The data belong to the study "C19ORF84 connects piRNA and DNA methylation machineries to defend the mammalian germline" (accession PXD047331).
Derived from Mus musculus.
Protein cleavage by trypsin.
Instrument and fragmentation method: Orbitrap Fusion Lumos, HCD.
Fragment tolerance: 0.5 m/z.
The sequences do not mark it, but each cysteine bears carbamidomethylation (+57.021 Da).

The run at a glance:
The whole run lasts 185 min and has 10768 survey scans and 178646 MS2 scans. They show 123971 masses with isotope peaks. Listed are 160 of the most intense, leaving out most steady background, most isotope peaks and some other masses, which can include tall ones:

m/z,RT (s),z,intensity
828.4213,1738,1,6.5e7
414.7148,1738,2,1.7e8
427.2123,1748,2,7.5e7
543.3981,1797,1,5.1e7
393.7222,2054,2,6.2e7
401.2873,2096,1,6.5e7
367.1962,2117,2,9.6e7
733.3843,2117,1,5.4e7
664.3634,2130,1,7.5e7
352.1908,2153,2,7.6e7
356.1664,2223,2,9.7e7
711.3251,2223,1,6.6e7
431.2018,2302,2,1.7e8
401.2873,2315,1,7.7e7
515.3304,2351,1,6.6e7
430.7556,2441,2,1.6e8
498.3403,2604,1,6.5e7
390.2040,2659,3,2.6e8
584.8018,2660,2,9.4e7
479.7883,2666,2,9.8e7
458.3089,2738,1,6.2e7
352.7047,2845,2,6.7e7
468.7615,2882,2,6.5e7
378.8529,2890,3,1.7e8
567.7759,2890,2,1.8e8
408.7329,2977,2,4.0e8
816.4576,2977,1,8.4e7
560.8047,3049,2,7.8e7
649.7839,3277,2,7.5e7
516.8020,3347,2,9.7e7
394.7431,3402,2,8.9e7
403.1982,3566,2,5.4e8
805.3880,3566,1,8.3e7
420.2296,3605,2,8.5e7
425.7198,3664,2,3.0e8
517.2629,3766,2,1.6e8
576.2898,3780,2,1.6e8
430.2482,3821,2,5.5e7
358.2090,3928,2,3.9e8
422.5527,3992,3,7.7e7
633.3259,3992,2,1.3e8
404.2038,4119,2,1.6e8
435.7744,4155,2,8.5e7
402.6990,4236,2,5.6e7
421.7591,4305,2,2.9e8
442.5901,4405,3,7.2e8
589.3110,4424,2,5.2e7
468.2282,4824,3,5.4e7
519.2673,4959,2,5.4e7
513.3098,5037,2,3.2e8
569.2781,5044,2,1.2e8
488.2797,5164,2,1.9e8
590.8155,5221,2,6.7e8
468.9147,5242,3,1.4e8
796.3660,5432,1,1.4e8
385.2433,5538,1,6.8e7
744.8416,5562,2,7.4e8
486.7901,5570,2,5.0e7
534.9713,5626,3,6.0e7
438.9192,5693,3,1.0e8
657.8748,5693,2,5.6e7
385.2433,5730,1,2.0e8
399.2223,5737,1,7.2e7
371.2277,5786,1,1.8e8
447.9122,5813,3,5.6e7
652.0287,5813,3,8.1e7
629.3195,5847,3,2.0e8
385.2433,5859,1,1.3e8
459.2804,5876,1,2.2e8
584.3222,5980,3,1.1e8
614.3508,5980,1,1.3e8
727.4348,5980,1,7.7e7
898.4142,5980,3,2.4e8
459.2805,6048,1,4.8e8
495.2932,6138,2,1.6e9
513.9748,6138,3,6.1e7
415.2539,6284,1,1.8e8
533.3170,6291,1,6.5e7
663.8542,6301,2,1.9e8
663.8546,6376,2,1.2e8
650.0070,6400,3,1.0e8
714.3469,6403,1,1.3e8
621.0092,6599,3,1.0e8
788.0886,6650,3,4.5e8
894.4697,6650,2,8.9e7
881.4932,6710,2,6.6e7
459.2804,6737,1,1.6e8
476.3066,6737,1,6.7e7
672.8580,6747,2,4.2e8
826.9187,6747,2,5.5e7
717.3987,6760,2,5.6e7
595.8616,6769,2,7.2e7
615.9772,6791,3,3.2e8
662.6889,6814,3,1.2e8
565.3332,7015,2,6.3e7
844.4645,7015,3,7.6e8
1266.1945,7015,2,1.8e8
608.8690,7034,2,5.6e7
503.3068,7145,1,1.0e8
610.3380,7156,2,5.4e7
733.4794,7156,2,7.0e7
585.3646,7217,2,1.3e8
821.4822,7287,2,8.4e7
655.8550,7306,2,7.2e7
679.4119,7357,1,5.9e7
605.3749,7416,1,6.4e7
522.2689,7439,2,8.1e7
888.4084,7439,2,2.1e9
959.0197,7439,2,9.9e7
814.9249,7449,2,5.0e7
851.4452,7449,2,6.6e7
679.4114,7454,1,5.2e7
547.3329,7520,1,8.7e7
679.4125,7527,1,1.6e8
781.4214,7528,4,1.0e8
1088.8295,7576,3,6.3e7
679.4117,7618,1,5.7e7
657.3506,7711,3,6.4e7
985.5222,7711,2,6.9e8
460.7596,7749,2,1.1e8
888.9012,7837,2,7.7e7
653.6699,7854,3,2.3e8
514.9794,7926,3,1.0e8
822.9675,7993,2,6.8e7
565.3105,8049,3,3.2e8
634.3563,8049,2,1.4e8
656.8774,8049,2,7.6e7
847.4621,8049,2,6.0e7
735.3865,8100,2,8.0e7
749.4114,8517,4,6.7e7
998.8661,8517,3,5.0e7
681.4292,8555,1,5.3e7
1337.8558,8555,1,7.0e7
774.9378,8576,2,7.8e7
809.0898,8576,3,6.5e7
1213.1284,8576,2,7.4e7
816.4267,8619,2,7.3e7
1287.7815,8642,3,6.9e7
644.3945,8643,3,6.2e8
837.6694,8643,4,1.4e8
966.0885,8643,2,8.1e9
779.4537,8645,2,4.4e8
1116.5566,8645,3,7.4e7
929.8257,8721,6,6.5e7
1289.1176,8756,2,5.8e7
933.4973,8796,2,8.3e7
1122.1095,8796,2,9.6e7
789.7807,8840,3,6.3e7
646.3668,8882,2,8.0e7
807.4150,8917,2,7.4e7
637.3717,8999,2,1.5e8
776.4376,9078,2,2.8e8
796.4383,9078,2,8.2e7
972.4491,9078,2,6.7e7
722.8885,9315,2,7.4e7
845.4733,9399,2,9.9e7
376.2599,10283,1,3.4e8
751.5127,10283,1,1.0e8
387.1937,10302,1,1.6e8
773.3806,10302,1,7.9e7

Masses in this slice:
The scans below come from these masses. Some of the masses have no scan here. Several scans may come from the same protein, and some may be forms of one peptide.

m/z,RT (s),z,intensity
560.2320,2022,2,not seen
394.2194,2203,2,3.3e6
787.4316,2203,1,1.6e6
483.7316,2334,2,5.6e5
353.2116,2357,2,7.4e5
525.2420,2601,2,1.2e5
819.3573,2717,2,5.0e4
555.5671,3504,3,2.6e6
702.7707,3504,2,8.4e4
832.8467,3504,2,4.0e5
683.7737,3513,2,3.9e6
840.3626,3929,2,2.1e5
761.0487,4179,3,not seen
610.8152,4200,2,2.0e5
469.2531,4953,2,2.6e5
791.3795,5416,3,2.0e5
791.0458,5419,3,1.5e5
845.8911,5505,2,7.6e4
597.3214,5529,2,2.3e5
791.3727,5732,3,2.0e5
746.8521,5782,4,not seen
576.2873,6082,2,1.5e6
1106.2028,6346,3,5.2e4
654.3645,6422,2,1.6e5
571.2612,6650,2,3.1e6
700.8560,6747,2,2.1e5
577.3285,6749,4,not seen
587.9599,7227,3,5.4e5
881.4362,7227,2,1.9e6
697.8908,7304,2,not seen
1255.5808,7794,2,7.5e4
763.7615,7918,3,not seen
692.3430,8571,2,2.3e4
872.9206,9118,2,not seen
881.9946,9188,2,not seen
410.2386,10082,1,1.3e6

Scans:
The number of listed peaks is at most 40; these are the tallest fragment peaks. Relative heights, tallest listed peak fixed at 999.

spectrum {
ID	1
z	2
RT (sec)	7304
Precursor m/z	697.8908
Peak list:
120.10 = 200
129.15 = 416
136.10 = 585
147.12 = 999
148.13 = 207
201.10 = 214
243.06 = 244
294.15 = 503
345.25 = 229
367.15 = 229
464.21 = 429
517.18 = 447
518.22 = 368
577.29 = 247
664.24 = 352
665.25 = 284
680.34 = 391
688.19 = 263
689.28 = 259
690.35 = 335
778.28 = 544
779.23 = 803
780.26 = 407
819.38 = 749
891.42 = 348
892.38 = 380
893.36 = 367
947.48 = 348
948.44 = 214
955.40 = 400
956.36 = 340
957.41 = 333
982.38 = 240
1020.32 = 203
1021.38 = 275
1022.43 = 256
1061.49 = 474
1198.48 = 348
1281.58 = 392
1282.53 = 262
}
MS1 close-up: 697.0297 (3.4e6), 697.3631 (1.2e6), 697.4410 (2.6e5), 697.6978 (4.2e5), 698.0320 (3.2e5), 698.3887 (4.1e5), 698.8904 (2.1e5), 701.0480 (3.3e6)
Fragment assignments: 147.12 is y1 +K; 294.15 is y2 +F; 464.21 is y4 +AV; 577.29 is y5 +I; 690.35 is y6 +L; 819.38 is y7 +E; 947.48 is y8 +Q; 1061.49 is y9 +N; 1281.58 is y11 +GY; 688.19 is b6-NH3; 120.10 is F immonium; 136.10 is Y immonium; 948.44 is y8 isotope; 1282.53 is y11 isotope
What it could be: {"IGYNQELIAVFK": 0.99}

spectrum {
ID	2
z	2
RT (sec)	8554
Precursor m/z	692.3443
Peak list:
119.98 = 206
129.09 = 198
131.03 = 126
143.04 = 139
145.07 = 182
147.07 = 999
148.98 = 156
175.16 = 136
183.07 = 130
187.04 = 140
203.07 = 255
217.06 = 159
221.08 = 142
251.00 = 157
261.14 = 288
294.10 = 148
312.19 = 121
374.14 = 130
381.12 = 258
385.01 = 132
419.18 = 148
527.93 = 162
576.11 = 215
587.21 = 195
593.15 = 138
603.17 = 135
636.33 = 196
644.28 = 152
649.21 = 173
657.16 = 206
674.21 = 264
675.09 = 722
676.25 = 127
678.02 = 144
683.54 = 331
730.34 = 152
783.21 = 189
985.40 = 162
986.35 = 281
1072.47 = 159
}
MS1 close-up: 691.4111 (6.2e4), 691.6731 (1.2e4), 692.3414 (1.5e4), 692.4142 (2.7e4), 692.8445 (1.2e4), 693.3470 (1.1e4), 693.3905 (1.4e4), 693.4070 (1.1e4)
Fragment assignments: 147.07 is y1 +K; 261.14 is y3 +GG; 374.14 is y4 +L; 636.33 is y6 +YV; 985.40 is y9 +DSF; 1072.47 is y10 +S; 312.19 is b3 +(pyro)-QSI; 129.09 is y1-H2O; 187.04 is y2-NH3; 294.10 is b3-H2O; 381.12 is b4-H2O; 730.34 is b7-H2O; 683.54 is parent-H2O^2+; 119.98 is F immonium
What it could be: {"(pyro)-QSISDSFYVLGGK": 0.99}

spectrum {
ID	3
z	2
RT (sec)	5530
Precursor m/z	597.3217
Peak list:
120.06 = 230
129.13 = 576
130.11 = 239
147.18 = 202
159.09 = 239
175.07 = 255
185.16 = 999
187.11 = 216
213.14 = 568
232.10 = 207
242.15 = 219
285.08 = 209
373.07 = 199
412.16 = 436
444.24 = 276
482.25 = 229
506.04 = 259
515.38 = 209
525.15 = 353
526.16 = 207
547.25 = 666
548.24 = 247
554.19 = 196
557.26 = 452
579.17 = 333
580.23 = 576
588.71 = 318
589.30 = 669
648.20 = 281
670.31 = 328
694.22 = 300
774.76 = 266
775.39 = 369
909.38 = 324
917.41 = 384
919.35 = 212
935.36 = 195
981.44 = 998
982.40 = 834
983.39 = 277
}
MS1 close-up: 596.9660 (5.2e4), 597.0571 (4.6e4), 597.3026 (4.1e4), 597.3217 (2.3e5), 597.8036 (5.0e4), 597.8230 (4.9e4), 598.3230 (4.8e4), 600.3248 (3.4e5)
Fragment assignments: 175.07 is y1 +R; 547.25 is y4 +PFQ; 694.22 is y5 +M(ox); 981.44 is y8 +SSL; 213.14 is b2 +LV; 285.08 is y2-H2O; 482.25 is b5-H2O; 185.16 is a2; 589.30 is parent-NH3^2+; 120.06 is F immonium; 548.24 is y4 isotope
What it could be: {"LVSSLM(ox)PFQR": 0.90}

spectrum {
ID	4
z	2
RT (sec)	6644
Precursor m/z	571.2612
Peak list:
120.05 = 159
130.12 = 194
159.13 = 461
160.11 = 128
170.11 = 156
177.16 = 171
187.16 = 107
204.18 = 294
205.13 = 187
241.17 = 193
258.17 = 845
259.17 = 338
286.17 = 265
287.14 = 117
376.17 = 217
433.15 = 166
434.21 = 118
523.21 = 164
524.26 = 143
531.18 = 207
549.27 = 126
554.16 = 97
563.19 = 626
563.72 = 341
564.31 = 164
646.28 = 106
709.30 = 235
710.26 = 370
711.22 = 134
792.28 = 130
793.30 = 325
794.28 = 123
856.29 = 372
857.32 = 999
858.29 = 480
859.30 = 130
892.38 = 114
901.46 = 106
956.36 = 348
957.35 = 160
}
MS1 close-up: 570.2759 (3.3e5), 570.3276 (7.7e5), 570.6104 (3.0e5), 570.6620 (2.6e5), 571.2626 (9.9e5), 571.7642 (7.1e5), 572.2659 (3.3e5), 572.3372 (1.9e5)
Fragment assignments: 204.18 is y2 +GK; 376.17 is y4 +GD; 523.21 is y5 +F; 709.30 is y6 +W; 856.29 is y7 +M(ox); 286.17 is b2 +WV; 433.15 is b3 +M(ox); 130.12 is y1-NH3; 187.16 is y2-NH3; 258.17 is a2; 563.19 is parent-NH3^2+; 120.05 is F immonium
What it could be: {"WVM(ox)WFGDGK": 0.99}

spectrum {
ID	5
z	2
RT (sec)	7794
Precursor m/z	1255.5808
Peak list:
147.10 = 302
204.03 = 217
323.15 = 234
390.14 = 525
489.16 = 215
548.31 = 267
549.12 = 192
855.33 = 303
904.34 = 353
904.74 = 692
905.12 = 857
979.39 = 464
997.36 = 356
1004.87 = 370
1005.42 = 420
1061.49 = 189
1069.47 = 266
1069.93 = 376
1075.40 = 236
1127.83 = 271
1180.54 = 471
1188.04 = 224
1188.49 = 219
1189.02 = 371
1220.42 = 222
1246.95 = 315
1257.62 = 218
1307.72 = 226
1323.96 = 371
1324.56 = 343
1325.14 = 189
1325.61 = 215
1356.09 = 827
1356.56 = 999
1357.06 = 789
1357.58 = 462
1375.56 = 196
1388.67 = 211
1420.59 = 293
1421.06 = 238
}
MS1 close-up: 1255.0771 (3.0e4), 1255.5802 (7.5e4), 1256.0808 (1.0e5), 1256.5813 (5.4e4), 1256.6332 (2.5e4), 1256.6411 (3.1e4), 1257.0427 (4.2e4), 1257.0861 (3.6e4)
Fragment assignments: 147.10 is y1 +K; 204.03 is y2 +G; 390.14 is y3 +W; 489.16 is y4 +V; 1375.56 is y13; 1005.42 is y18^2+; 1069.93 is y19^2+ +E; 1220.42 is y22^2+ +ADD; 1388.67 is b13-NH3; 1246.95 is parent-H2O^2+
What it could be: {"AADDEPEYEDGRGFGIGELVWGK": 0.90}

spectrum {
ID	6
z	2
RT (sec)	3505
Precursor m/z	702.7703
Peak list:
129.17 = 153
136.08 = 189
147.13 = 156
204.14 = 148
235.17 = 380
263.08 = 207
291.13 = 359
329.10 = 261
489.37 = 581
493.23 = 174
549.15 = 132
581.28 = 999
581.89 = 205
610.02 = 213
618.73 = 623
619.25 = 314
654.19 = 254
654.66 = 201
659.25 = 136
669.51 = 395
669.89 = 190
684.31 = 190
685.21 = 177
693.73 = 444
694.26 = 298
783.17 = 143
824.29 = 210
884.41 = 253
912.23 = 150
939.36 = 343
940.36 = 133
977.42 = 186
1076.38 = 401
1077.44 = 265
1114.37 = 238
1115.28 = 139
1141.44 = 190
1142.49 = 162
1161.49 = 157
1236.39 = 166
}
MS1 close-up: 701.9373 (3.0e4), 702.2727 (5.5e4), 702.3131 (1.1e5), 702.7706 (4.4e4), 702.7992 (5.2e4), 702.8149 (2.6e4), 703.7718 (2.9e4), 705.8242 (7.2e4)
Fragment assignments: 147.13 is y1 +K; 204.14 is y2 +G; 291.13 is y3 +S; 493.23 is y5 +SD; 824.29 is y8 +SDE; 939.36 is y9 +D; 1076.38 is y10 +H; 1236.39 is y11 +C; 618.73 is y11^2+; 654.19 is y12^2+ +A; 329.10 is b3 +PAC; 581.28 is b5 +HD; 783.17 is b7 +SD; 912.23 is b8 +E; 1114.37 is b10 +SD; 129.17 is y1-H2O; 693.73 is parent-H2O^2+; 940.36 is y9 isotope; 1077.44 is y10 isotope; 1115.28 is b10 isotope
What it could be: {"PACHDSDESDSGK": 0.99}

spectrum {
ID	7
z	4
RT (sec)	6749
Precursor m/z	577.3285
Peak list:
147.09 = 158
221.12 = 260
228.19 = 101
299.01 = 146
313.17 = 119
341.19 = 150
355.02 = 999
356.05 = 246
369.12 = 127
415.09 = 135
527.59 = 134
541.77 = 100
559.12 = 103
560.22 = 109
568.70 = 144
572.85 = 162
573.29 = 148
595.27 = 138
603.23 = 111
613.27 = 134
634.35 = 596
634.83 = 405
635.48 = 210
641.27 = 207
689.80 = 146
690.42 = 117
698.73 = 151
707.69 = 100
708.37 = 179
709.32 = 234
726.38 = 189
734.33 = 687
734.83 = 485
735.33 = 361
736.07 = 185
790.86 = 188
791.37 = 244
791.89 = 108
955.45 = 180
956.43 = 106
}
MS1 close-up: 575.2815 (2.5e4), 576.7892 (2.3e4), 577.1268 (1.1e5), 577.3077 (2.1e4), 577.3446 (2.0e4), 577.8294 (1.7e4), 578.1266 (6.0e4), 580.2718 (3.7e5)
Fragment assignments: 147.09 is y1 +K; 955.45 is y9; 634.35 is y12^2+ +PSK; 698.73 is y13^2+ +E; 734.33 is y14^2+ +A; 791.37 is y15^2+ +L; 641.27 is y18^3+ +LNL; 613.27 is b6; 726.38 is b7 +L; 568.70 is b11^2+; 369.12 is b4-NH3; 595.27 is b6-H2O; 708.37 is b7-H2O; 709.32 is b7-NH3; 572.85 is parent-H2O^4+; 956.43 is y9 isotope
What it could be: {"QGSLLNLLAEPSKPVGHASIFK": 0.90}

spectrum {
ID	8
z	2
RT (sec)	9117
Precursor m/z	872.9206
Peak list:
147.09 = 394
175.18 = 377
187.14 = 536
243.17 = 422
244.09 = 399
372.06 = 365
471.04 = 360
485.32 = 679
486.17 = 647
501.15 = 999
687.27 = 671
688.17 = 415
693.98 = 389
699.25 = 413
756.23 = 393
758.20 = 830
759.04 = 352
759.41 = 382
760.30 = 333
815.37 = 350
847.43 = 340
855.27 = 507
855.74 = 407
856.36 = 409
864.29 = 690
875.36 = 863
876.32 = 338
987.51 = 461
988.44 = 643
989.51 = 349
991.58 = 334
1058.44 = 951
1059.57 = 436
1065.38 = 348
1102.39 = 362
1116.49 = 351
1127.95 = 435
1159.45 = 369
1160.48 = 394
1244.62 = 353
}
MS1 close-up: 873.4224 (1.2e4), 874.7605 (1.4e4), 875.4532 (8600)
Fragment assignments: 147.09 is y1 +K; 485.32 is y5; 987.51 is y10; 1058.44 is y11 +A; 1244.62 is y12 +W; 372.06 is b3 +(pyro)-QM(ox)I; 501.15 is b4 +E; 687.27 is b5 +W; 758.20 is b6 +A; 759.04 is b6 isotope; 1059.57 is y11 isotope
What it could be: {"(pyro)-QM(ox)IEWALGGFQPSGPK": 0.99}

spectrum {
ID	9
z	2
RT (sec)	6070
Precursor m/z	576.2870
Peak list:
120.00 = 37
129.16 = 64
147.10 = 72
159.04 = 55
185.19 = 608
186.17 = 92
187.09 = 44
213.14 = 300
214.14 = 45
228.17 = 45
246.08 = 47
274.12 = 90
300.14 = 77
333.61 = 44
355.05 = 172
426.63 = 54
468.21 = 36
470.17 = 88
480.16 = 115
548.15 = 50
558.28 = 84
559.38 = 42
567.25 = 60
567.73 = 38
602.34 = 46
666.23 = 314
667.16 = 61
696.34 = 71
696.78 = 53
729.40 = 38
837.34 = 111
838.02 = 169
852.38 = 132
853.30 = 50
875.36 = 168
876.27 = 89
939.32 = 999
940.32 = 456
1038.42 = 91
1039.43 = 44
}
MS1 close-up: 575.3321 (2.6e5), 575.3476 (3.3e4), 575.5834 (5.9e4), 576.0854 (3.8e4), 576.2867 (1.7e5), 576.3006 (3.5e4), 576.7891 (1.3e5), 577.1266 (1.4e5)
Fragment assignments: 480.16 is y4; 666.23 is y5 +W; 333.61 is y5^2+; 852.38 is y6 +W; 426.63 is y6^2+; 939.32 is y7 +S; 470.17 is y7^2+; 1038.42 is y8 +V; 213.14 is b2 +IV; 300.14 is b3 +S; 468.21 is b4-H2O; 185.19 is a2; 567.25 is parent-H2O^2+; 159.04 is W immonium; 667.16 is y5 isotope; 853.30 is y6 isotope; 940.32 is y7 isotope; 1039.43 is y8 isotope
What it could be: {"IVSWWM(ox)TGR": 0.99}

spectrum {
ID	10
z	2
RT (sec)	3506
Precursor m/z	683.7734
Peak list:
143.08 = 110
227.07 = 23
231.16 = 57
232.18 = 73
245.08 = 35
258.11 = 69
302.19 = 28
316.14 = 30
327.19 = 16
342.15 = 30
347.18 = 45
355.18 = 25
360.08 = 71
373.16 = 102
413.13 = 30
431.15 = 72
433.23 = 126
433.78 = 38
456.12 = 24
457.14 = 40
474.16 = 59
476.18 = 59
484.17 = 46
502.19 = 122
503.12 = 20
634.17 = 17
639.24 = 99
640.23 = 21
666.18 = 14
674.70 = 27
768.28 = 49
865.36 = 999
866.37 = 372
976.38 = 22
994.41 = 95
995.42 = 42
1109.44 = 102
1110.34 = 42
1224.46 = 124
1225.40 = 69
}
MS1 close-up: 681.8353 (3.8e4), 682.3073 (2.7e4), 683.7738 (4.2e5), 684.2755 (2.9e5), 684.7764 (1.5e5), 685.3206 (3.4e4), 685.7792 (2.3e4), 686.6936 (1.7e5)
Fragment assignments: 232.18 is y2 +GR; 347.18 is y3 +D; 476.18 is y4 +E; 639.24 is y5 +Y; 768.28 is y6 +E; 865.36 is y7 +P; 433.23 is y7^2+; 994.41 is y8 +E; 1109.44 is y9 +D; 1224.46 is y10 +D; 143.08 is b2 +AA; 258.11 is b3 +D; 373.16 is b4 +D; 502.19 is b5 +E; 976.38 is y8-H2O; 355.18 is b4-H2O; 484.17 is b5-H2O; 474.16 is a5; 674.70 is parent-H2O^2+; 503.12 is b5 isotope; 640.23 is y5 isotope; 866.37 is y7 isotope; 995.42 is y8 isotope; 1110.34 is y9 isotope; 1225.40 is y10 isotope
What it could be: {"AADDEPEYEDGR": 0.99}

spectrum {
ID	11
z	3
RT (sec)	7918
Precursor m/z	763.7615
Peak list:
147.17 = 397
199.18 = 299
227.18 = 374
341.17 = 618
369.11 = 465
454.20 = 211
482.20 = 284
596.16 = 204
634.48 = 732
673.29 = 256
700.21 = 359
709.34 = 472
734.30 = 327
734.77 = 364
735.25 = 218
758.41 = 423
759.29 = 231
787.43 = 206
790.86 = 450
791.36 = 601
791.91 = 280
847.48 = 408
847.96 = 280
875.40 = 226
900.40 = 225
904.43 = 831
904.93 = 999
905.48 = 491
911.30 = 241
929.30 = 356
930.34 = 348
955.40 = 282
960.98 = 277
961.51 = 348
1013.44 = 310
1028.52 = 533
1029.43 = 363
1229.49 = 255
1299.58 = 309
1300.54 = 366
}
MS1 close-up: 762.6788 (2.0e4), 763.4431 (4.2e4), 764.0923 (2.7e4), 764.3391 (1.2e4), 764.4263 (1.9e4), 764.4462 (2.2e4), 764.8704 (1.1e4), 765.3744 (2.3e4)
Relative to scan 7, the neutral mass is about 17.02 Da lighter. Recurring here: that scan's y1, y9, y12^2+, y14^2+ and y15^2+. Moved by the same mass: that scan's b6 to 596.16, b7 to 709.34.
Fragment assignments: 147.17 is y1 +K; 955.40 is y9; 634.48 is y12^2+ +PSK; 734.77 is y14^2+ +AE; 791.36 is y15^2+ +L; 847.48 is y16^2+ +L; 904.93 is y17^2+ +N; 961.51 is y18^2+ +L; 369.11 is b4; 482.20 is b5 +L; 596.16 is b6 +N; 709.34 is b7 +L; 875.40 is b9-H2O; 454.20 is a5
What it could be: {"(pyro)-QGSLLNLLAEPSKPVGHASIFK": 0.90}

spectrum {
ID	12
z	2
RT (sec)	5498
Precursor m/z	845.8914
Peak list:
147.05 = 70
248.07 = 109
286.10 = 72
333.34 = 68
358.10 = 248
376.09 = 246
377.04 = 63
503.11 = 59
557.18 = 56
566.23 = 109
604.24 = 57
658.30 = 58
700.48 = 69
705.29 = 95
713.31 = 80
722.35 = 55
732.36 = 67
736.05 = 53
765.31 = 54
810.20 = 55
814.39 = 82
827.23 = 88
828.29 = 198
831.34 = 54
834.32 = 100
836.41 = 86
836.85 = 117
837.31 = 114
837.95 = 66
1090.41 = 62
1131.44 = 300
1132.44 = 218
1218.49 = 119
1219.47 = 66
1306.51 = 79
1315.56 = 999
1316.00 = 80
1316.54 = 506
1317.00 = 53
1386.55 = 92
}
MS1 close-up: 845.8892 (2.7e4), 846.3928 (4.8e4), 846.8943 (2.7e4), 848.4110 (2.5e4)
Fragment assignments: 147.05 is y1 +K; 503.11 is y4 +GLW; 604.24 is y5 +T; 705.29 is y6 +T; 834.32 is y7 +E; 1131.44 is y10 +PAE; 566.23 is y10^2+; 1218.49 is y11 +S; 1315.56 is y12 +P; 658.30 is y12^2+; 722.35 is y13^2+ +Q; 248.07 is b2 +CS; 376.09 is b3 +Q; 557.18 is y10-H2O^2+; 713.31 is y13-H2O^2+; 358.10 is b3-H2O; 836.85 is parent-H2O^2+; 377.04 is b3 isotope; 1132.44 is y10 isotope; 1219.47 is y11 isotope
What it could be: {"CSQPSPAEETTGLWK": 0.99}

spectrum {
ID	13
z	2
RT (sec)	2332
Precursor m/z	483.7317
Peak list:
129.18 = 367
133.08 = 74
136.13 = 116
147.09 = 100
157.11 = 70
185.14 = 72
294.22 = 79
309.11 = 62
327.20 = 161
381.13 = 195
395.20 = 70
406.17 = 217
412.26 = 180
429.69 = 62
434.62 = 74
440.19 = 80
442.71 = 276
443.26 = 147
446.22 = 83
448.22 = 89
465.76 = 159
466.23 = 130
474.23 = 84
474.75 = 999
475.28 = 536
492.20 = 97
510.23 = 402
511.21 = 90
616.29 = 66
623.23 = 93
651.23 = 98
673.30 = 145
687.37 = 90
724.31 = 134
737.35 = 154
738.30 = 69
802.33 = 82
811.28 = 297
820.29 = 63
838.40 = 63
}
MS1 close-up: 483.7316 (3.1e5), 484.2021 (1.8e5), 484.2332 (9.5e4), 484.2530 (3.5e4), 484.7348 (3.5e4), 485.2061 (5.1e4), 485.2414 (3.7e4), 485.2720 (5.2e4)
Fragment assignments: 147.09 is y1 +K; 294.22 is y2 +M(ox); 381.13 is y3 +S; 510.23 is y4 +E; 623.23 is y5 +I; 737.35 is y6 +N; 838.40 is y7 +T; 673.30 is b6; 820.29 is b7 +M(ox); 129.18 is y1-H2O; 492.20 is y4-H2O; 327.20 is b3-NH3; 440.19 is b4-NH3; 802.33 is b7-H2O; 474.75 is parent-H2O^2+; 511.21 is y4 isotope; 738.30 is y6 isotope
What it could be: {"QTNIESM(ox)K": 0.99}

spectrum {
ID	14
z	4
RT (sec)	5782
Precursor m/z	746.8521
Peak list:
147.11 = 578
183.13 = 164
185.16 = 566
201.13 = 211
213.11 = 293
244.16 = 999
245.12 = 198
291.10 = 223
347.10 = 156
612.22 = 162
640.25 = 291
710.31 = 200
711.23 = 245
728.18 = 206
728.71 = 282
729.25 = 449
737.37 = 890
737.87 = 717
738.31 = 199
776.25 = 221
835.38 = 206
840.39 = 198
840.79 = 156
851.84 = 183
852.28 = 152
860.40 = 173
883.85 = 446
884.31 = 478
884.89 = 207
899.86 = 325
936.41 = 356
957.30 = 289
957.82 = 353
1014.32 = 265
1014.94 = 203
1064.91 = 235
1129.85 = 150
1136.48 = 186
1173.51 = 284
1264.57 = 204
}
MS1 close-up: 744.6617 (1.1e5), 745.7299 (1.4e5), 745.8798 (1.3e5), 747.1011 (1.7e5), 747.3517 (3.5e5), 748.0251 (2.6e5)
Fragment assignments: 147.11 is y1 +K; 244.16 is y2 +P; 1173.51 is y10; 840.39 is y14^2+; 884.31 is y15^2+ +S; 957.82 is y16^2+ +F; 1014.32 is y17^2+ +N; 1064.91 is y18^2+ +T; 1129.85 is y19^2+ +E; 213.11 is b2 +VL; 640.25 is b7; 185.16 is a2; 710.31 is y18^3+ or b8-NH3; 776.25 is y13^2+ or y20-H2O^3+
What it could be: {"VLGEAGLSETNFSEM(ox)TEATDYVHKDPK": 0.90}

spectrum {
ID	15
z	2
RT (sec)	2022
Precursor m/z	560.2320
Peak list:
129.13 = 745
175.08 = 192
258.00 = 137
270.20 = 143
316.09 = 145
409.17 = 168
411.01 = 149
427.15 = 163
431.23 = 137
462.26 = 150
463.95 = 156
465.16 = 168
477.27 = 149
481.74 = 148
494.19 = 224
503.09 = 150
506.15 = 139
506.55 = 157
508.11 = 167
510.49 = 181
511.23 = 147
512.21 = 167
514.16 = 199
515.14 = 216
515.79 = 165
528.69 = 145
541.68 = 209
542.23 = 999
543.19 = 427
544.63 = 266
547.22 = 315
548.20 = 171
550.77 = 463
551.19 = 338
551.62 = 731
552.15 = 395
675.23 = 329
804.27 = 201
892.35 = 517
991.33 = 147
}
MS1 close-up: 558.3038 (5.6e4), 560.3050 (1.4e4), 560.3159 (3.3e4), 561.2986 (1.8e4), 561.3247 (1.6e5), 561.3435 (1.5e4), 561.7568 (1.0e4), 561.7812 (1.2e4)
Fragment assignments: 175.08 is y1 +R; 547.22 is y4 +EEN; 675.23 is y5 +Q; 804.27 is y6 +E; 316.09 is b3 +EGE; 427.15 is b4-H2O; 551.62 is parent-H2O^2+; 552.15 is parent-NH3^2+
What it could be: {"EGEEQEENR": 0.98}

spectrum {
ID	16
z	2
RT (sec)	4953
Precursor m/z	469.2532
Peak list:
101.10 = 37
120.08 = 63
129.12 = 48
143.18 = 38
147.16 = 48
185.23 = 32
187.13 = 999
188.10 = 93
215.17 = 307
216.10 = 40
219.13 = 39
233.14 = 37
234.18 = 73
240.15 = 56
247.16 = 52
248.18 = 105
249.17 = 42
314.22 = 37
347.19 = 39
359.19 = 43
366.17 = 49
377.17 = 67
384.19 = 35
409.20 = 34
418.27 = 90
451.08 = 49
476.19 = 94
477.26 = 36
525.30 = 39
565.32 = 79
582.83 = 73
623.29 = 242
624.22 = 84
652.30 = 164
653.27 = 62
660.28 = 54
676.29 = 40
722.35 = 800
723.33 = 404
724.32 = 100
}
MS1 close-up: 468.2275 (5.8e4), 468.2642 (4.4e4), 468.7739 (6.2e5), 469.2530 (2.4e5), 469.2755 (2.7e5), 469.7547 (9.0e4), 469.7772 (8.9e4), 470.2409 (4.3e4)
Fragment assignments: 147.16 is y1 +K; 234.18 is y2 +S; 347.19 is y3 +I; 418.27 is y4 +A; 565.32 is y5 +F; 652.30 is y6 +S; 187.13 is b2 +EG; 129.12 is y1-H2O; 120.08 is F immonium; 653.27 is y6 isotope
What it could be: {"EGVSFAISK": 0.99}

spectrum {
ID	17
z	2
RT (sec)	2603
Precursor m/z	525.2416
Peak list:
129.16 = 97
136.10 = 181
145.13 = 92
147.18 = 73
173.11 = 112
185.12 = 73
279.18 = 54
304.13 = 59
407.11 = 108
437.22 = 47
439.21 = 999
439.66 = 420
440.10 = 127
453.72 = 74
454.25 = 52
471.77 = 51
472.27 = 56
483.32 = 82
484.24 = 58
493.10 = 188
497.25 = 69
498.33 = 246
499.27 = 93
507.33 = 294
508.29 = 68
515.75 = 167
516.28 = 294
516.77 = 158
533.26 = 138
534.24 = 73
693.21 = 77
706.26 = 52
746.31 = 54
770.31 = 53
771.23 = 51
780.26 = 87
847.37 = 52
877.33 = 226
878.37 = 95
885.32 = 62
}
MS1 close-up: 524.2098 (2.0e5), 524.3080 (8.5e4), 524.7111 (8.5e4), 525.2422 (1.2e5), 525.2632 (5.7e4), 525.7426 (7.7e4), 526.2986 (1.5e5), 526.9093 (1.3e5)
Fragment assignments: 147.18 is y1 +K; 533.26 is y5; 693.21 is y6 +C; 780.26 is y7 +S; 877.33 is y8 +P; 439.21 is y8^2+; 173.11 is b2 +AT; 129.16 is y1-H2O; 885.32 is b9-H2O; 145.13 is a2; 878.37 is y8 isotope
What it could be: {"ATPSCPAAM(ox)K": 0.99}

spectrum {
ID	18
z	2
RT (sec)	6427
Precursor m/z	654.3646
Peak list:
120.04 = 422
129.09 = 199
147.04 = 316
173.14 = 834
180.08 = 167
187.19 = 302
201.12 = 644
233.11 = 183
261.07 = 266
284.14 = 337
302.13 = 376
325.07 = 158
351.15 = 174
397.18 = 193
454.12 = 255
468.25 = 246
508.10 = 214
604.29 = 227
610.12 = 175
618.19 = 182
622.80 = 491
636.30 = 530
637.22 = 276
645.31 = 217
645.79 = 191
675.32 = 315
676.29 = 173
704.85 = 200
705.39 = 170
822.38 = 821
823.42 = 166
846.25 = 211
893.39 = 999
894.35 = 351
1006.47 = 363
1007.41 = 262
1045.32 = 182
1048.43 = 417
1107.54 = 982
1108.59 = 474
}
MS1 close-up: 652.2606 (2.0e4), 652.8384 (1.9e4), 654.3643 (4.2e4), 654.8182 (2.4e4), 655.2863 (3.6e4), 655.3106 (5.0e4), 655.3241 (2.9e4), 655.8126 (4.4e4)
Fragment assignments: 147.04 is y1 +K; 604.29 is y5; 675.32 is y6 +A; 822.38 is y7 +F; 893.39 is y8 +A; 1006.47 is y9 +L; 1107.54 is y10 +T; 201.12 is b2 +TV; 302.13 is b3 +T; 129.09 is y1-H2O; 284.14 is b3-H2O; 397.18 is b4-H2O; 468.25 is b5-H2O; 173.14 is a2; 645.31 is parent-H2O^2+; 120.04 is F immonium; 676.29 is y6 isotope; 823.42 is y7 isotope; 894.35 is y8 isotope; 1007.41 is y9 isotope; 1108.59 is y10 isotope
What it could be: {"TVTLAFASQLEK": 0.99}

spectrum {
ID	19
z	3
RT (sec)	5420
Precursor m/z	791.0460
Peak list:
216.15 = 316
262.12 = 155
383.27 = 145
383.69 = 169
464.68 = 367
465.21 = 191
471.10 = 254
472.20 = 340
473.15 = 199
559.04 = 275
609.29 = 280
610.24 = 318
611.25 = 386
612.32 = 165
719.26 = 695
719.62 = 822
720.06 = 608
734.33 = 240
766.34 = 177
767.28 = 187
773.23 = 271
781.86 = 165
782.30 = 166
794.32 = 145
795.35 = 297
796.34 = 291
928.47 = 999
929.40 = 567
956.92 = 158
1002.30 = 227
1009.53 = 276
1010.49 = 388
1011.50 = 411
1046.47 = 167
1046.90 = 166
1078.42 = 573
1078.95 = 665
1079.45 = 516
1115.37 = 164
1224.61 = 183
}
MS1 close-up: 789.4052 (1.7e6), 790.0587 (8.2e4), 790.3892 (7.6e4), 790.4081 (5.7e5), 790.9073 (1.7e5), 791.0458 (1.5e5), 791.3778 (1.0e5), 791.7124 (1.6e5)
Fragment assignments: 928.47 is y8; 464.68 is y8^2+; 956.92 is y18^2+; 1078.95 is y20^2+ +PM(ox); 719.62 is y20^3+; 216.15 is b2 +SQ; 609.29 is b12^2+; 929.40 is y8 isotope
What it could be: {"SQPM(ox)AQDSGPSDLLPNGDLEKR": 0.60, "another sequence or form": 0.40}

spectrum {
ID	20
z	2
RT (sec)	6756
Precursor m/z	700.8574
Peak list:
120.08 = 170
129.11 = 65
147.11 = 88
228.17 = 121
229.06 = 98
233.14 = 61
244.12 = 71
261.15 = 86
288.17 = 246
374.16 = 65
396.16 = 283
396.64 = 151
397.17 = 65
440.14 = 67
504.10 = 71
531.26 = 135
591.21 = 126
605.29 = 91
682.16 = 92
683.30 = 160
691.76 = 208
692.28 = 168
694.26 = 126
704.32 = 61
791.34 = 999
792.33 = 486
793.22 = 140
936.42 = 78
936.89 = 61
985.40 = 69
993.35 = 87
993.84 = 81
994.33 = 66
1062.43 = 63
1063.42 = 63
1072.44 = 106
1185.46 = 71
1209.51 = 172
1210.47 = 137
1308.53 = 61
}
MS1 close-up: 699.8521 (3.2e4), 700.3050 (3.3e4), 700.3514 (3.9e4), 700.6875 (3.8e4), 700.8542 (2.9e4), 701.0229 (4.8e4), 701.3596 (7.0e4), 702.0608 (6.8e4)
Against scan 2, the neutral mass is about 17.03 Da heavier. Shared peaks include that scan's y1, y3, y4, y9 and y10.
Fragment assignments: 147.11 is y1 +K; 261.15 is y3 +GG; 374.16 is y4 +L; 985.40 is y9; 1072.44 is y10 +S; 1185.46 is y11 +I; 531.26 is b5; 129.11 is y1-H2O; 244.12 is y3-NH3; 691.76 is parent-H2O^2+; 120.08 is F immonium
What it could be: {"QSISDSFYVLGGK": 0.99}

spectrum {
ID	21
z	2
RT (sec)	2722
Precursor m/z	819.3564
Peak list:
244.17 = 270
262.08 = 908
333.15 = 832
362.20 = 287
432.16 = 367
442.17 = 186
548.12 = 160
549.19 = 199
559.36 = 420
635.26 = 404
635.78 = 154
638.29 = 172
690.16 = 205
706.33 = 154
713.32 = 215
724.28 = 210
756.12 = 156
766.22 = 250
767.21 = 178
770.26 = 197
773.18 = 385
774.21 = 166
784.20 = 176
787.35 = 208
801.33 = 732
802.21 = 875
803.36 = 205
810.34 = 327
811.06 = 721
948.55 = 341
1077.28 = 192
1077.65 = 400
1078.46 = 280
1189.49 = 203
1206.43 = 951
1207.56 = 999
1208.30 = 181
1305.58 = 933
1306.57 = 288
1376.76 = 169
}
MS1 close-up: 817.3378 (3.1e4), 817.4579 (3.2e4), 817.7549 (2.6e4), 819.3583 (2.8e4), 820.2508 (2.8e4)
Fragment assignments: 362.20 is y3 +SQK; 548.12 is y5 +GE; 635.26 is y6 +S; 706.33 is y7 +A; 948.55 is y9 +NQ; 1077.65 is y10 +E; 1206.43 is y11 +E; 1305.58 is y12 +V; 1376.76 is y13 +A; 262.08 is b2 +M(ox)N; 333.15 is b3 +A; 432.16 is b4 +V; 690.16 is b6 +EE; 1189.49 is y11-NH3; 244.17 is b2-H2O; 787.35 is b7-NH3; 810.34 is parent-H2O^2+; 1078.46 is y10 isotope; 1306.57 is y12 isotope
What it could be: {"M(ox)NAVEENQASGESQK": 0.99}

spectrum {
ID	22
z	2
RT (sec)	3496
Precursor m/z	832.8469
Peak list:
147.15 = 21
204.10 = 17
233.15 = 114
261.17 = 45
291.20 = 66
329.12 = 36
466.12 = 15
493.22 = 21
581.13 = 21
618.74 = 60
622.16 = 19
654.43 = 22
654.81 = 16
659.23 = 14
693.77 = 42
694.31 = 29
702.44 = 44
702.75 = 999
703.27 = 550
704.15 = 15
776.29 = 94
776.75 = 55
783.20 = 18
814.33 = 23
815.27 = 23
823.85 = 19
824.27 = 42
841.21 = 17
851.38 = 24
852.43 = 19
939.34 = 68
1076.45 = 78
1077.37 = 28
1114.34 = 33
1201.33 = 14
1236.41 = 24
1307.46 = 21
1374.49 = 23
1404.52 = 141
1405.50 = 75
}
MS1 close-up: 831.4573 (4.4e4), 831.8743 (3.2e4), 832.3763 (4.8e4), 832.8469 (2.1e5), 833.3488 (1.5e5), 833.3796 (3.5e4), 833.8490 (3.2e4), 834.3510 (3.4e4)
Against scan 6, the neutral mass is about 260.15 Da heavier. The two peak together, so the shorter may have broken off the longer in the ion source. The peaks in common include that scan's y2, y3, y5, y9, y10, y11, y11^2+ and y12^2+. Moved by the same mass: that scan's b10 to 1374.49 (b12 here).
Fragment assignments: 147.15 is y1 +K; 204.10 is y2 +G; 291.20 is y3 +S; 493.22 is y5 +SD; 622.16 is y6 +E; 939.34 is y9 +DSD; 1076.45 is y10 +H; 1236.41 is y11 +C; 618.74 is y11^2+; 1307.46 is y12 +A; 654.43 is y12^2+; 1404.52 is y13 +P; 702.75 is y13^2+; 776.29 is y14^2+ +F; 261.17 is b2 +LF; 1374.49 is b12; 693.77 is y13-H2O^2+; 233.15 is a2; 1077.37 is y10 isotope; 1405.50 is y13 isotope
What it could be: {"LFPACHDSDESDSGK": 0.99}

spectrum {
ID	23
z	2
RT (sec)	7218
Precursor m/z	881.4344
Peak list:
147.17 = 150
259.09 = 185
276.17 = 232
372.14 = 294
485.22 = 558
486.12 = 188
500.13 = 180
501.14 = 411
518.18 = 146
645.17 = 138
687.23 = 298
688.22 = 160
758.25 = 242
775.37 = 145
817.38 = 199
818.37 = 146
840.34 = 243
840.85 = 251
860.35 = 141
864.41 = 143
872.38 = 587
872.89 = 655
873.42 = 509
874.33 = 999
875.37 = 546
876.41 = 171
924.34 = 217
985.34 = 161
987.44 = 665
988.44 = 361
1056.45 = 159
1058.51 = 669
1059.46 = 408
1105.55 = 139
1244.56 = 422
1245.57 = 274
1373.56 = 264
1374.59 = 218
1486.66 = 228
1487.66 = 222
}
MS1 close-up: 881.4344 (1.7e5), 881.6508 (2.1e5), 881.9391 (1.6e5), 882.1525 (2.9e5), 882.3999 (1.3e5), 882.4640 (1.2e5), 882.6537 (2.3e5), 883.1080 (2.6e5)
Relative to scan 8, this peptide measures about 17.03 Da heavier. Shared peaks include scan 8's y1, y5, y10, y11 and y12. Shifted by that mass: that scan's b4 to 518.18, b6 to 775.37.
Fragment assignments: 147.17 is y1 +K; 485.22 is y5; 817.38 is y8 +GFQ; 874.33 is y9 +G; 987.44 is y10 +L; 1058.51 is y11 +A; 1244.56 is y12 +W; 1373.56 is y13 +E; 1486.66 is y14 +I; 276.17 is b2 +QM(ox); 518.18 is b4 +IE; 775.37 is b6 +WA; 1374.59 is b12; 259.09 is b2-NH3; 372.14 is b3-NH3; 500.13 is b4-H2O; 501.14 is b4-NH3; 687.23 is b5-NH3; 758.25 is b6-NH3; 985.34 is b9-NH3; 860.35 is a7; 872.38 is parent-H2O^2+; 486.12 is y5 isotope; 688.22 is b5-NH3 isotope; 875.37 is y9 isotope; 988.44 is y10 isotope; 1059.46 is y11 isotope; 1245.57 is y12 isotope; 1487.66 is y14 isotope
What it could be: {"QM(ox)IEWALGGFQPSGPK": 0.99}

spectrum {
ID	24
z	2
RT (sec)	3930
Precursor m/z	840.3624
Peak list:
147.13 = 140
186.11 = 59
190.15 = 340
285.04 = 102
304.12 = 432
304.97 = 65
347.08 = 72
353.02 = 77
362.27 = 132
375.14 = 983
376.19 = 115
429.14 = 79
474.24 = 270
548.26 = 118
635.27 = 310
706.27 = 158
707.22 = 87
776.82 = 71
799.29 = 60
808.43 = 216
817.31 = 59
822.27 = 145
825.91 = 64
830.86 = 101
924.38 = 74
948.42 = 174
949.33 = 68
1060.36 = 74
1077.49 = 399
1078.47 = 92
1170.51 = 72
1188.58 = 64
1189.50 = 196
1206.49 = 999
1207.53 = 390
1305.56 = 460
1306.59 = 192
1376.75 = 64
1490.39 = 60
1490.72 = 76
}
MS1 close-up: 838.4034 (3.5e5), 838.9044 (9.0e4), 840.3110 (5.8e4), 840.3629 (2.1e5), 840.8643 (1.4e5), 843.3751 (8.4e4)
Relative to scan 21, this peptide measures about 42.01 Da heavier. Recurring here: that scan's y5, y6, y7, y9, y10, y11, y12 and y13. Moved by the same mass: scan 21's b2 to 304.12, b3 to 375.14, b4 to 474.24.
Fragment assignments: 147.13 is y1 +K; 362.27 is y3 +SQ; 548.26 is y5 +GE; 635.27 is y6 +S; 706.27 is y7 +A; 948.42 is y9 +NQ; 1077.49 is y10 +E; 1206.49 is y11 +E; 1305.56 is y12 +V; 1376.75 is y13 +A; 1490.72 is y14 +N; 190.15 is b1 +(ac)-M(ox); 304.12 is b2 +N; 375.14 is b3 +A; 474.24 is b4 +V; 1189.50 is b11; 817.31 is y8-NH3; 1060.36 is y10-NH3; 1188.58 is y11-H2O; 347.08 is a3; 830.86 is parent-H2O^2+; 376.19 is b3 isotope; 707.22 is y7 isotope; 949.33 is y9 isotope; 1078.47 is y10 isotope; 1207.53 is y11 isotope; 1306.59 is y12 isotope
What it could be: {"(ac)-M(ox)NAVEENQASGESQK": 0.99}

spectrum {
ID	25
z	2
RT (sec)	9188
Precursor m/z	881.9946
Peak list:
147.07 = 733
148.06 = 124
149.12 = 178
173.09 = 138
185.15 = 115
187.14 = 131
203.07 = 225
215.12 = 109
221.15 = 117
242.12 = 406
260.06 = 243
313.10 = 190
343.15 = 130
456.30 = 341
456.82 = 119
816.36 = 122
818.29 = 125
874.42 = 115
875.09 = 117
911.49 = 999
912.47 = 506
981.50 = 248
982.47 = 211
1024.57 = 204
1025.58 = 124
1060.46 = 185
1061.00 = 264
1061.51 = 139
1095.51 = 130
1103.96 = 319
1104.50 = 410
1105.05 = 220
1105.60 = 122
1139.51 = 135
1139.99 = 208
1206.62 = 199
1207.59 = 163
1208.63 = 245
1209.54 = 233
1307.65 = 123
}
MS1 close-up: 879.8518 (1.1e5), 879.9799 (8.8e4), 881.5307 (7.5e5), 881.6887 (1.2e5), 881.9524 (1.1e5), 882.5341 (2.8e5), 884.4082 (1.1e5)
Fragment assignments: 147.07 is y1 +K; 981.50 is y8; 1208.63 is y10 +NI; 1307.65 is y11 +V; 215.12 is b2 +LT; 343.15 is b4 +AG; 456.30 is b5 +L; 187.14 is a2; 1209.54 is y10 isotope
What it could be: {"LTAGLVNIVSFDLLCK": 0.90}

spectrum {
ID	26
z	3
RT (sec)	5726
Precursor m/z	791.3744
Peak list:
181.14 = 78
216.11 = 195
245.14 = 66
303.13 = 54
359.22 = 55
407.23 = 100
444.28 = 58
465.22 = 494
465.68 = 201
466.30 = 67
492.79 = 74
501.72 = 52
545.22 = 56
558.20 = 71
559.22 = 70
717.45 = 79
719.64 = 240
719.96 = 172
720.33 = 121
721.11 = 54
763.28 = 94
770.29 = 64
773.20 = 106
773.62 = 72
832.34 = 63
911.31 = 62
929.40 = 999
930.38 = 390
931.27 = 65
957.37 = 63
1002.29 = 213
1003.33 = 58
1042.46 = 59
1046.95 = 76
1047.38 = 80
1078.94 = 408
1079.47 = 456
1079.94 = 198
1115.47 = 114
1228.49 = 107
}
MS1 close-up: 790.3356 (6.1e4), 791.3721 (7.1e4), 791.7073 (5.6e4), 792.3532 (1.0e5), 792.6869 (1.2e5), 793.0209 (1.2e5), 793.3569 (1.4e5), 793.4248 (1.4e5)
Fragment assignments: 303.13 is y2 +KR; 545.22 is y4 +LE; 717.45 is y6 +GD; 359.22 is y6^2+; 832.34 is y7 +N(deam); 929.40 is y8 +P; 465.22 is y8^2+; 1042.46 is y9 +L; 1079.47 is y20^2+; 719.96 is y20^3+; 216.11 is b2 +SQ; 930.38 is y8 isotope
What it could be: {"SQPM(ox)AQDSGPSDLLPN(deam)GDLEKR": 0.80, "SQPMAQDSGP(ox)SDLLPN(deam)GDLEKR": 0.05, "another sequence or form": 0.15}

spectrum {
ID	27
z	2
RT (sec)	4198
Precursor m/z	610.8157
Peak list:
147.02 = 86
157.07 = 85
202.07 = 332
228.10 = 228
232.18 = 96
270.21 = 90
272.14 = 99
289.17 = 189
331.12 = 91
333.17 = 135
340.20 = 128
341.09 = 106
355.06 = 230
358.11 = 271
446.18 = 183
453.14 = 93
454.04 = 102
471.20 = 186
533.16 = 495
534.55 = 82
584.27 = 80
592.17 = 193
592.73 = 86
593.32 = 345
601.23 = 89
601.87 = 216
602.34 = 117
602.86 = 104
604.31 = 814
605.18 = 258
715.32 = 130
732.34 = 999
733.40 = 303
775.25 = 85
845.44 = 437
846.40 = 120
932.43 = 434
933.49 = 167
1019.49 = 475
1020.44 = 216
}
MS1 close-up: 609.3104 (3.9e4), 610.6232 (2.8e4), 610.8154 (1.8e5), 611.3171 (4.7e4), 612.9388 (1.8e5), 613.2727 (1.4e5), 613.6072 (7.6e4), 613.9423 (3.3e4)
Fragment assignments: 232.18 is y2 +GR; 333.17 is y3 +T; 446.18 is y4 +L; 533.16 is y5 +S; 604.31 is y6 +A; 732.34 is y7 +Q; 845.44 is y8 +L; 932.43 is y9 +S; 1019.49 is y10 +S; 202.07 is b2 +SN; 289.17 is b3 +S; 775.25 is b8; 157.07 is y1-H2O; 715.32 is y7-NH3; 272.14 is b3-NH3; 358.11 is b4-H2O; 471.20 is b5-H2O; 601.87 is parent-H2O^2+; 605.18 is y6 isotope; 733.40 is y7 isotope; 846.40 is y8 isotope; 933.49 is y9 isotope; 1020.44 is y10 isotope
What it could be: {"SNSSLQASLTGR": 0.99}

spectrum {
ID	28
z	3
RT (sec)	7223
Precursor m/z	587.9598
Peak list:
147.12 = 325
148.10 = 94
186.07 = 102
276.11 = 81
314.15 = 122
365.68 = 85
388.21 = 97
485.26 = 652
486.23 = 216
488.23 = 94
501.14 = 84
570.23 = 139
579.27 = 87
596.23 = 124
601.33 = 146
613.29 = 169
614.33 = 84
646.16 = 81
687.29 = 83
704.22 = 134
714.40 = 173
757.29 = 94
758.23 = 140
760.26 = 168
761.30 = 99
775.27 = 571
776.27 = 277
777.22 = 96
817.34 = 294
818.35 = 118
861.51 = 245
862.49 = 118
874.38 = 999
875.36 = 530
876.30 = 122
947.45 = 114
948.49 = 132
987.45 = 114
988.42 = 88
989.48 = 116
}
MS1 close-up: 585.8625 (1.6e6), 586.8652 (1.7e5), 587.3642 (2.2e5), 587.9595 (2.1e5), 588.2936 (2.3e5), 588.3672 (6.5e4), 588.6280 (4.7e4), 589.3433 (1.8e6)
Same neutral mass as scan 23, at another charge and at about the same time. The peaks in common include scan 23's b2, b6, y1, y5, y9 and y10.
Fragment assignments: 147.12 is y1 +K; 388.21 is y4 +SGP; 485.26 is y5 +P; 613.29 is y6 +Q; 874.38 is y9 +GGF; 987.45 is y10 +L; 276.11 is b2 +QM(ox); 704.22 is b5 +IEW; 775.27 is b6 +A; 596.23 is y6-NH3; 501.14 is b4-NH3; 757.29 is b6-H2O; 758.23 is b6-NH3; 687.29 is y13^2+ or b5-NH3; 760.26 is y7 or b14^2+; 817.34 is y8 or y15^2+; 486.23 is y5 isotope; 614.33 is y6 isotope; 776.27 is b6 isotope; 875.36 is y9 isotope; 988.42 is y10 isotope
What it could be: {"QM(ox)IEWALGGFQPSGPK": 0.99}

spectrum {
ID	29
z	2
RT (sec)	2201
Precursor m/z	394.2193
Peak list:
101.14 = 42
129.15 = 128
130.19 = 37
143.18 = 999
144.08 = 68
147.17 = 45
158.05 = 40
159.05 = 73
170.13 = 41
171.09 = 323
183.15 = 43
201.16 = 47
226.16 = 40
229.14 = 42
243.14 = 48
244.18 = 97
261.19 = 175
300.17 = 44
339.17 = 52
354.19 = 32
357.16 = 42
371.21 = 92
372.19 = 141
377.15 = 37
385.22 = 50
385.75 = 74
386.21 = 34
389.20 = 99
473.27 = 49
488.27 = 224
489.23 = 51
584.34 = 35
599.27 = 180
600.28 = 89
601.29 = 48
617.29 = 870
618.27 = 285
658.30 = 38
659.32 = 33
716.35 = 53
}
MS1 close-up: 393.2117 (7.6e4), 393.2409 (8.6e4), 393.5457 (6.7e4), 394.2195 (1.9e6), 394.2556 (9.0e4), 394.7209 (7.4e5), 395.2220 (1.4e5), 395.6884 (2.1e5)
Fragment assignments: 147.17 is y1 +K; 261.19 is y2 +N; 389.20 is y3 +Q; 488.27 is y4 +V; 617.29 is y5 +E; 716.35 is y6 +V; 171.09 is b2 +AV; 300.17 is b3 +E; 129.15 is y1-H2O; 243.14 is y2-H2O; 244.18 is y2-NH3; 372.19 is y3-NH3; 599.27 is y5-H2O; 143.18 is a2; 371.21 is y3-H2O or a4; 385.22 is parent-H2O^2+; 489.23 is y4 isotope; 618.27 is y5 isotope
What it could be: {"AVEVQNK": 0.99}

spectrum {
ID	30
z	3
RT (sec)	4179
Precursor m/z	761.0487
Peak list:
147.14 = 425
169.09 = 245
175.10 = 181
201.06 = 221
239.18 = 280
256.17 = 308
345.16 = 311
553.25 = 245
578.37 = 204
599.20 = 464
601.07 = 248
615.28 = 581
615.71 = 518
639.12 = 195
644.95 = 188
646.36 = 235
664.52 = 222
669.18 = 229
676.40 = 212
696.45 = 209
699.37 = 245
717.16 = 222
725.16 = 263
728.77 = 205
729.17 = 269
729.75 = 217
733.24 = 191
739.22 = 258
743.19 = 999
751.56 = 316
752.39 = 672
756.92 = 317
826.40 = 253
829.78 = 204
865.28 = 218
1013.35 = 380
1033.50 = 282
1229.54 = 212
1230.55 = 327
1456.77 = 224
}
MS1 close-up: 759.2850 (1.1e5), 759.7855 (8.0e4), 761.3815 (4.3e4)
Fragment assignments: 147.14 is y1 +K; 676.40 is y6; 733.24 is y7 +G; 1033.50 is y11; 1229.54 is y13 +PV; 615.28 is y13^2+; 829.78 is y17^2+; 865.28 is y18^2+ +A; 1013.35 is y21^2+ +PTV; 169.09 is b2 +PA; 256.17 is b3 +S; 553.25 is b6 +PTV; 826.40 is b9 +ATT; 739.22 is b16^2+; 728.77 is y23^3+ or y15^2+
What it could be: {"PASPTVATTPEPVGGDAGDKNATK": 0.90}

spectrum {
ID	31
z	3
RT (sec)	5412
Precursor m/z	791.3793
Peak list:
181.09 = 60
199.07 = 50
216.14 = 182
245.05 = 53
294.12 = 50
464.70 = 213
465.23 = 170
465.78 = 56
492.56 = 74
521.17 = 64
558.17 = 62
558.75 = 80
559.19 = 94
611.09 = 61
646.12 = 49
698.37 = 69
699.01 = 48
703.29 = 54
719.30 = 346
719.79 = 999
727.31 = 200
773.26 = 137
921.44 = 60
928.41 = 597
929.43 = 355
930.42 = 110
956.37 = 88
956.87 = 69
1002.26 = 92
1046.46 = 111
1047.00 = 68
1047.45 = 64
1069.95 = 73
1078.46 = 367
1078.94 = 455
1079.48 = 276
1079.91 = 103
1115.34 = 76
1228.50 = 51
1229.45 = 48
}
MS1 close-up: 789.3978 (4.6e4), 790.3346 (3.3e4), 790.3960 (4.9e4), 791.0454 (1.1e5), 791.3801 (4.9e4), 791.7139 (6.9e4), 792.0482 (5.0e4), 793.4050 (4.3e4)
Fragment assignments: 928.41 is y8; 464.70 is y8^2+; 727.31 is y13^2+; 921.44 is y17^2+; 956.37 is y18^2+ +A; 1078.94 is y20^2+ +PM(ox); 719.79 is y20^3+; 216.14 is b2 +SQ; 199.07 is b2-NH3; 929.43 is y8 isotope
What it could be: {"SQPM(ox)AQDSGPSDLLPNGDLEKR isolated at M+1": 0.85, "another sequence or form": 0.15}

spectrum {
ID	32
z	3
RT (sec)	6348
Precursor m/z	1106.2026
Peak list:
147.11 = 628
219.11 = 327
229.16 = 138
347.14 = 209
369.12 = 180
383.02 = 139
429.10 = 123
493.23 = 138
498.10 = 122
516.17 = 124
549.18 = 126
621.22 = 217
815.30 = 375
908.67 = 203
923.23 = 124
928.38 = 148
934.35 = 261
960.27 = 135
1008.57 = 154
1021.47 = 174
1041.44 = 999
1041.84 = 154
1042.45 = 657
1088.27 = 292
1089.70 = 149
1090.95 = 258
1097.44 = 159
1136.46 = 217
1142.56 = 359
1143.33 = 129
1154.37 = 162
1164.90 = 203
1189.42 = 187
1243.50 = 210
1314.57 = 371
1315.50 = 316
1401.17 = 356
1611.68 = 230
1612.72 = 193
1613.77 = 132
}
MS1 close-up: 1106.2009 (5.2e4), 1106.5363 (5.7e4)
Fragment assignments: 147.11 is y1 +K; 815.30 is y9; 1041.44 is y11 +PE; 1142.56 is y12 +T; 1243.50 is y13 +T; 1314.57 is y14 +A; 1611.68 is y17 +PTV; 934.35 is y20^2+ +PAS; 1041.84 is y22^2+ +TD; 1090.95 is y23^2+ +P; 1154.37 is y24^2+ +Q; 1401.17 is y29^2+; 229.16 is b2 +VE; 429.10 is b4 +EA; 516.17 is b5 +S; 1008.57 is b10; 1136.46 is b11 +Q; 498.10 is b5-H2O; 1315.50 is y14 isotope; 1612.72 is y17 isotope
What it could be: {"VEEASPPAVQQPTDPASPTVATTPEPVGGDAGDK isolated at M+1": 0.90}

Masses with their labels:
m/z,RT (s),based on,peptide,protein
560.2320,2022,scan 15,EGEEQEENR,Dnmt3a
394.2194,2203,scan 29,AVEVQNK,Dnmt3a
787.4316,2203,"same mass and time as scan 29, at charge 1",AVEVQNK,Dnmt3a
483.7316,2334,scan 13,QTNIESM(ox)K,Dnmt3a
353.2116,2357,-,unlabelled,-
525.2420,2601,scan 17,ATPSCPAAM(ox)K,Tmem214
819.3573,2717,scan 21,M(ox)NAVEENQASGESQK,Dnmt3a
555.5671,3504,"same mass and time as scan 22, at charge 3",LFPACHDSDESDSGK,Dnmt3a
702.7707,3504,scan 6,PACHDSDESDSGK,Dnmt3a
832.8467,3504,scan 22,LFPACHDSDESDSGK,Dnmt3a
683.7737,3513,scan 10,AADDEPEYEDGR,Dnmt3a
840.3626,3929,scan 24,(ac)-M(ox)NAVEENQASGESQK,Dnmt3a
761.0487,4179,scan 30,PASPTVATTPEPVGGDAGDKNATK,Dnmt3a
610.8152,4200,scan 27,SNSSLQASLTGR,Tmem214
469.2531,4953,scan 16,EGVSFAISK,Smarcal1
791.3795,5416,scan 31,SQPM(ox)AQDSGPSDLLPNGDLEKR isolated at M+1,Dnmt3a
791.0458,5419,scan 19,SQPM(ox)AQDSGPSDLLPNGDLEKR (uncertain),"Dnmt3a, if the peptide is right"
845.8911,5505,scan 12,CSQPSPAEETTGLWK,Smarcal1
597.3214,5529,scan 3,LVSSLM(ox)PFQR,Smarcal1
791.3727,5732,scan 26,SQPM(ox)AQDSGPSDLLPN(deam)GDLEKR (site uncertain),Dnmt3a
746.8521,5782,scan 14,VLGEAGLSETNFSEM(ox)TEATDYVHKDPK,Smarcal1
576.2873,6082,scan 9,IVSWWM(ox)TGR,Dnmt3a
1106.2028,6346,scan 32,VEEASPPAVQQPTDPASPTVATTPEPVGGDAGDK isolated at M+1,Dnmt3a
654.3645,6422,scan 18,TVTLAFASQLEK,Smarcal1
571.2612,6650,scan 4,WVM(ox)WFGDGK,Dnmt3a
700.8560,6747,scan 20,QSISDSFYVLGGK,Smarcal1
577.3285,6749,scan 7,QGSLLNLLAEPSKPVGHASIFK,Smarcal1
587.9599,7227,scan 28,QM(ox)IEWALGGFQPSGPK,Dnmt3a
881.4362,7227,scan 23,QM(ox)IEWALGGFQPSGPK,Dnmt3a
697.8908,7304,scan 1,IGYNQELIAVFK,Smarcal1
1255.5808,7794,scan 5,AADDEPEYEDGRGFGIGELVWGK,Dnmt3a
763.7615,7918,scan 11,(pyro)-QGSLLNLLAEPSKPVGHASIFK,Smarcal1
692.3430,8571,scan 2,(pyro)-QSISDSFYVLGGK,Smarcal1
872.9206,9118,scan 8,(pyro)-QM(ox)IEWALGGFQPSGPK,Dnmt3a
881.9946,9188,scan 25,LTAGLVNIVSFDLLCK,Smarcal1
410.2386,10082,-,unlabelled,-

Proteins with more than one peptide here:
- Scans 1, 2, 3, 7, 11, 12, 14, 16, 18, 20 and 25: 9 peptides of SWI/SNF-related matrix-associated actin-dependent regulator of chromatin subfamily A-like protein 1 (Smarcal1, Q8BJL0). These scans cover residues 49-70, 89-103, 169-181, 218-229, 359-370, 391-409, 478-493 and 810-836 of its 910 residues.
- Scans 4, 5, 6, 8, 9, 10, 13, 15, 21, 22, 23, 24, 26, 28, 29, 30, 31 and 32: 14 peptides of DNA (cytosine-5)-methyltransferase 3A (Dnmt3a, O88508). These scans cover residues 22-30, 72-93, 151-158, 220-295, 306-314, 323-331 and 379-416 of its 908 residues. Scan 19 may belong here too.
- Scans 17 and 27: 2 peptides of Transmembrane protein 214 (Tmem214, Q8BM55). These scans cover residues 373-382 and 503-514 of its 687 residues.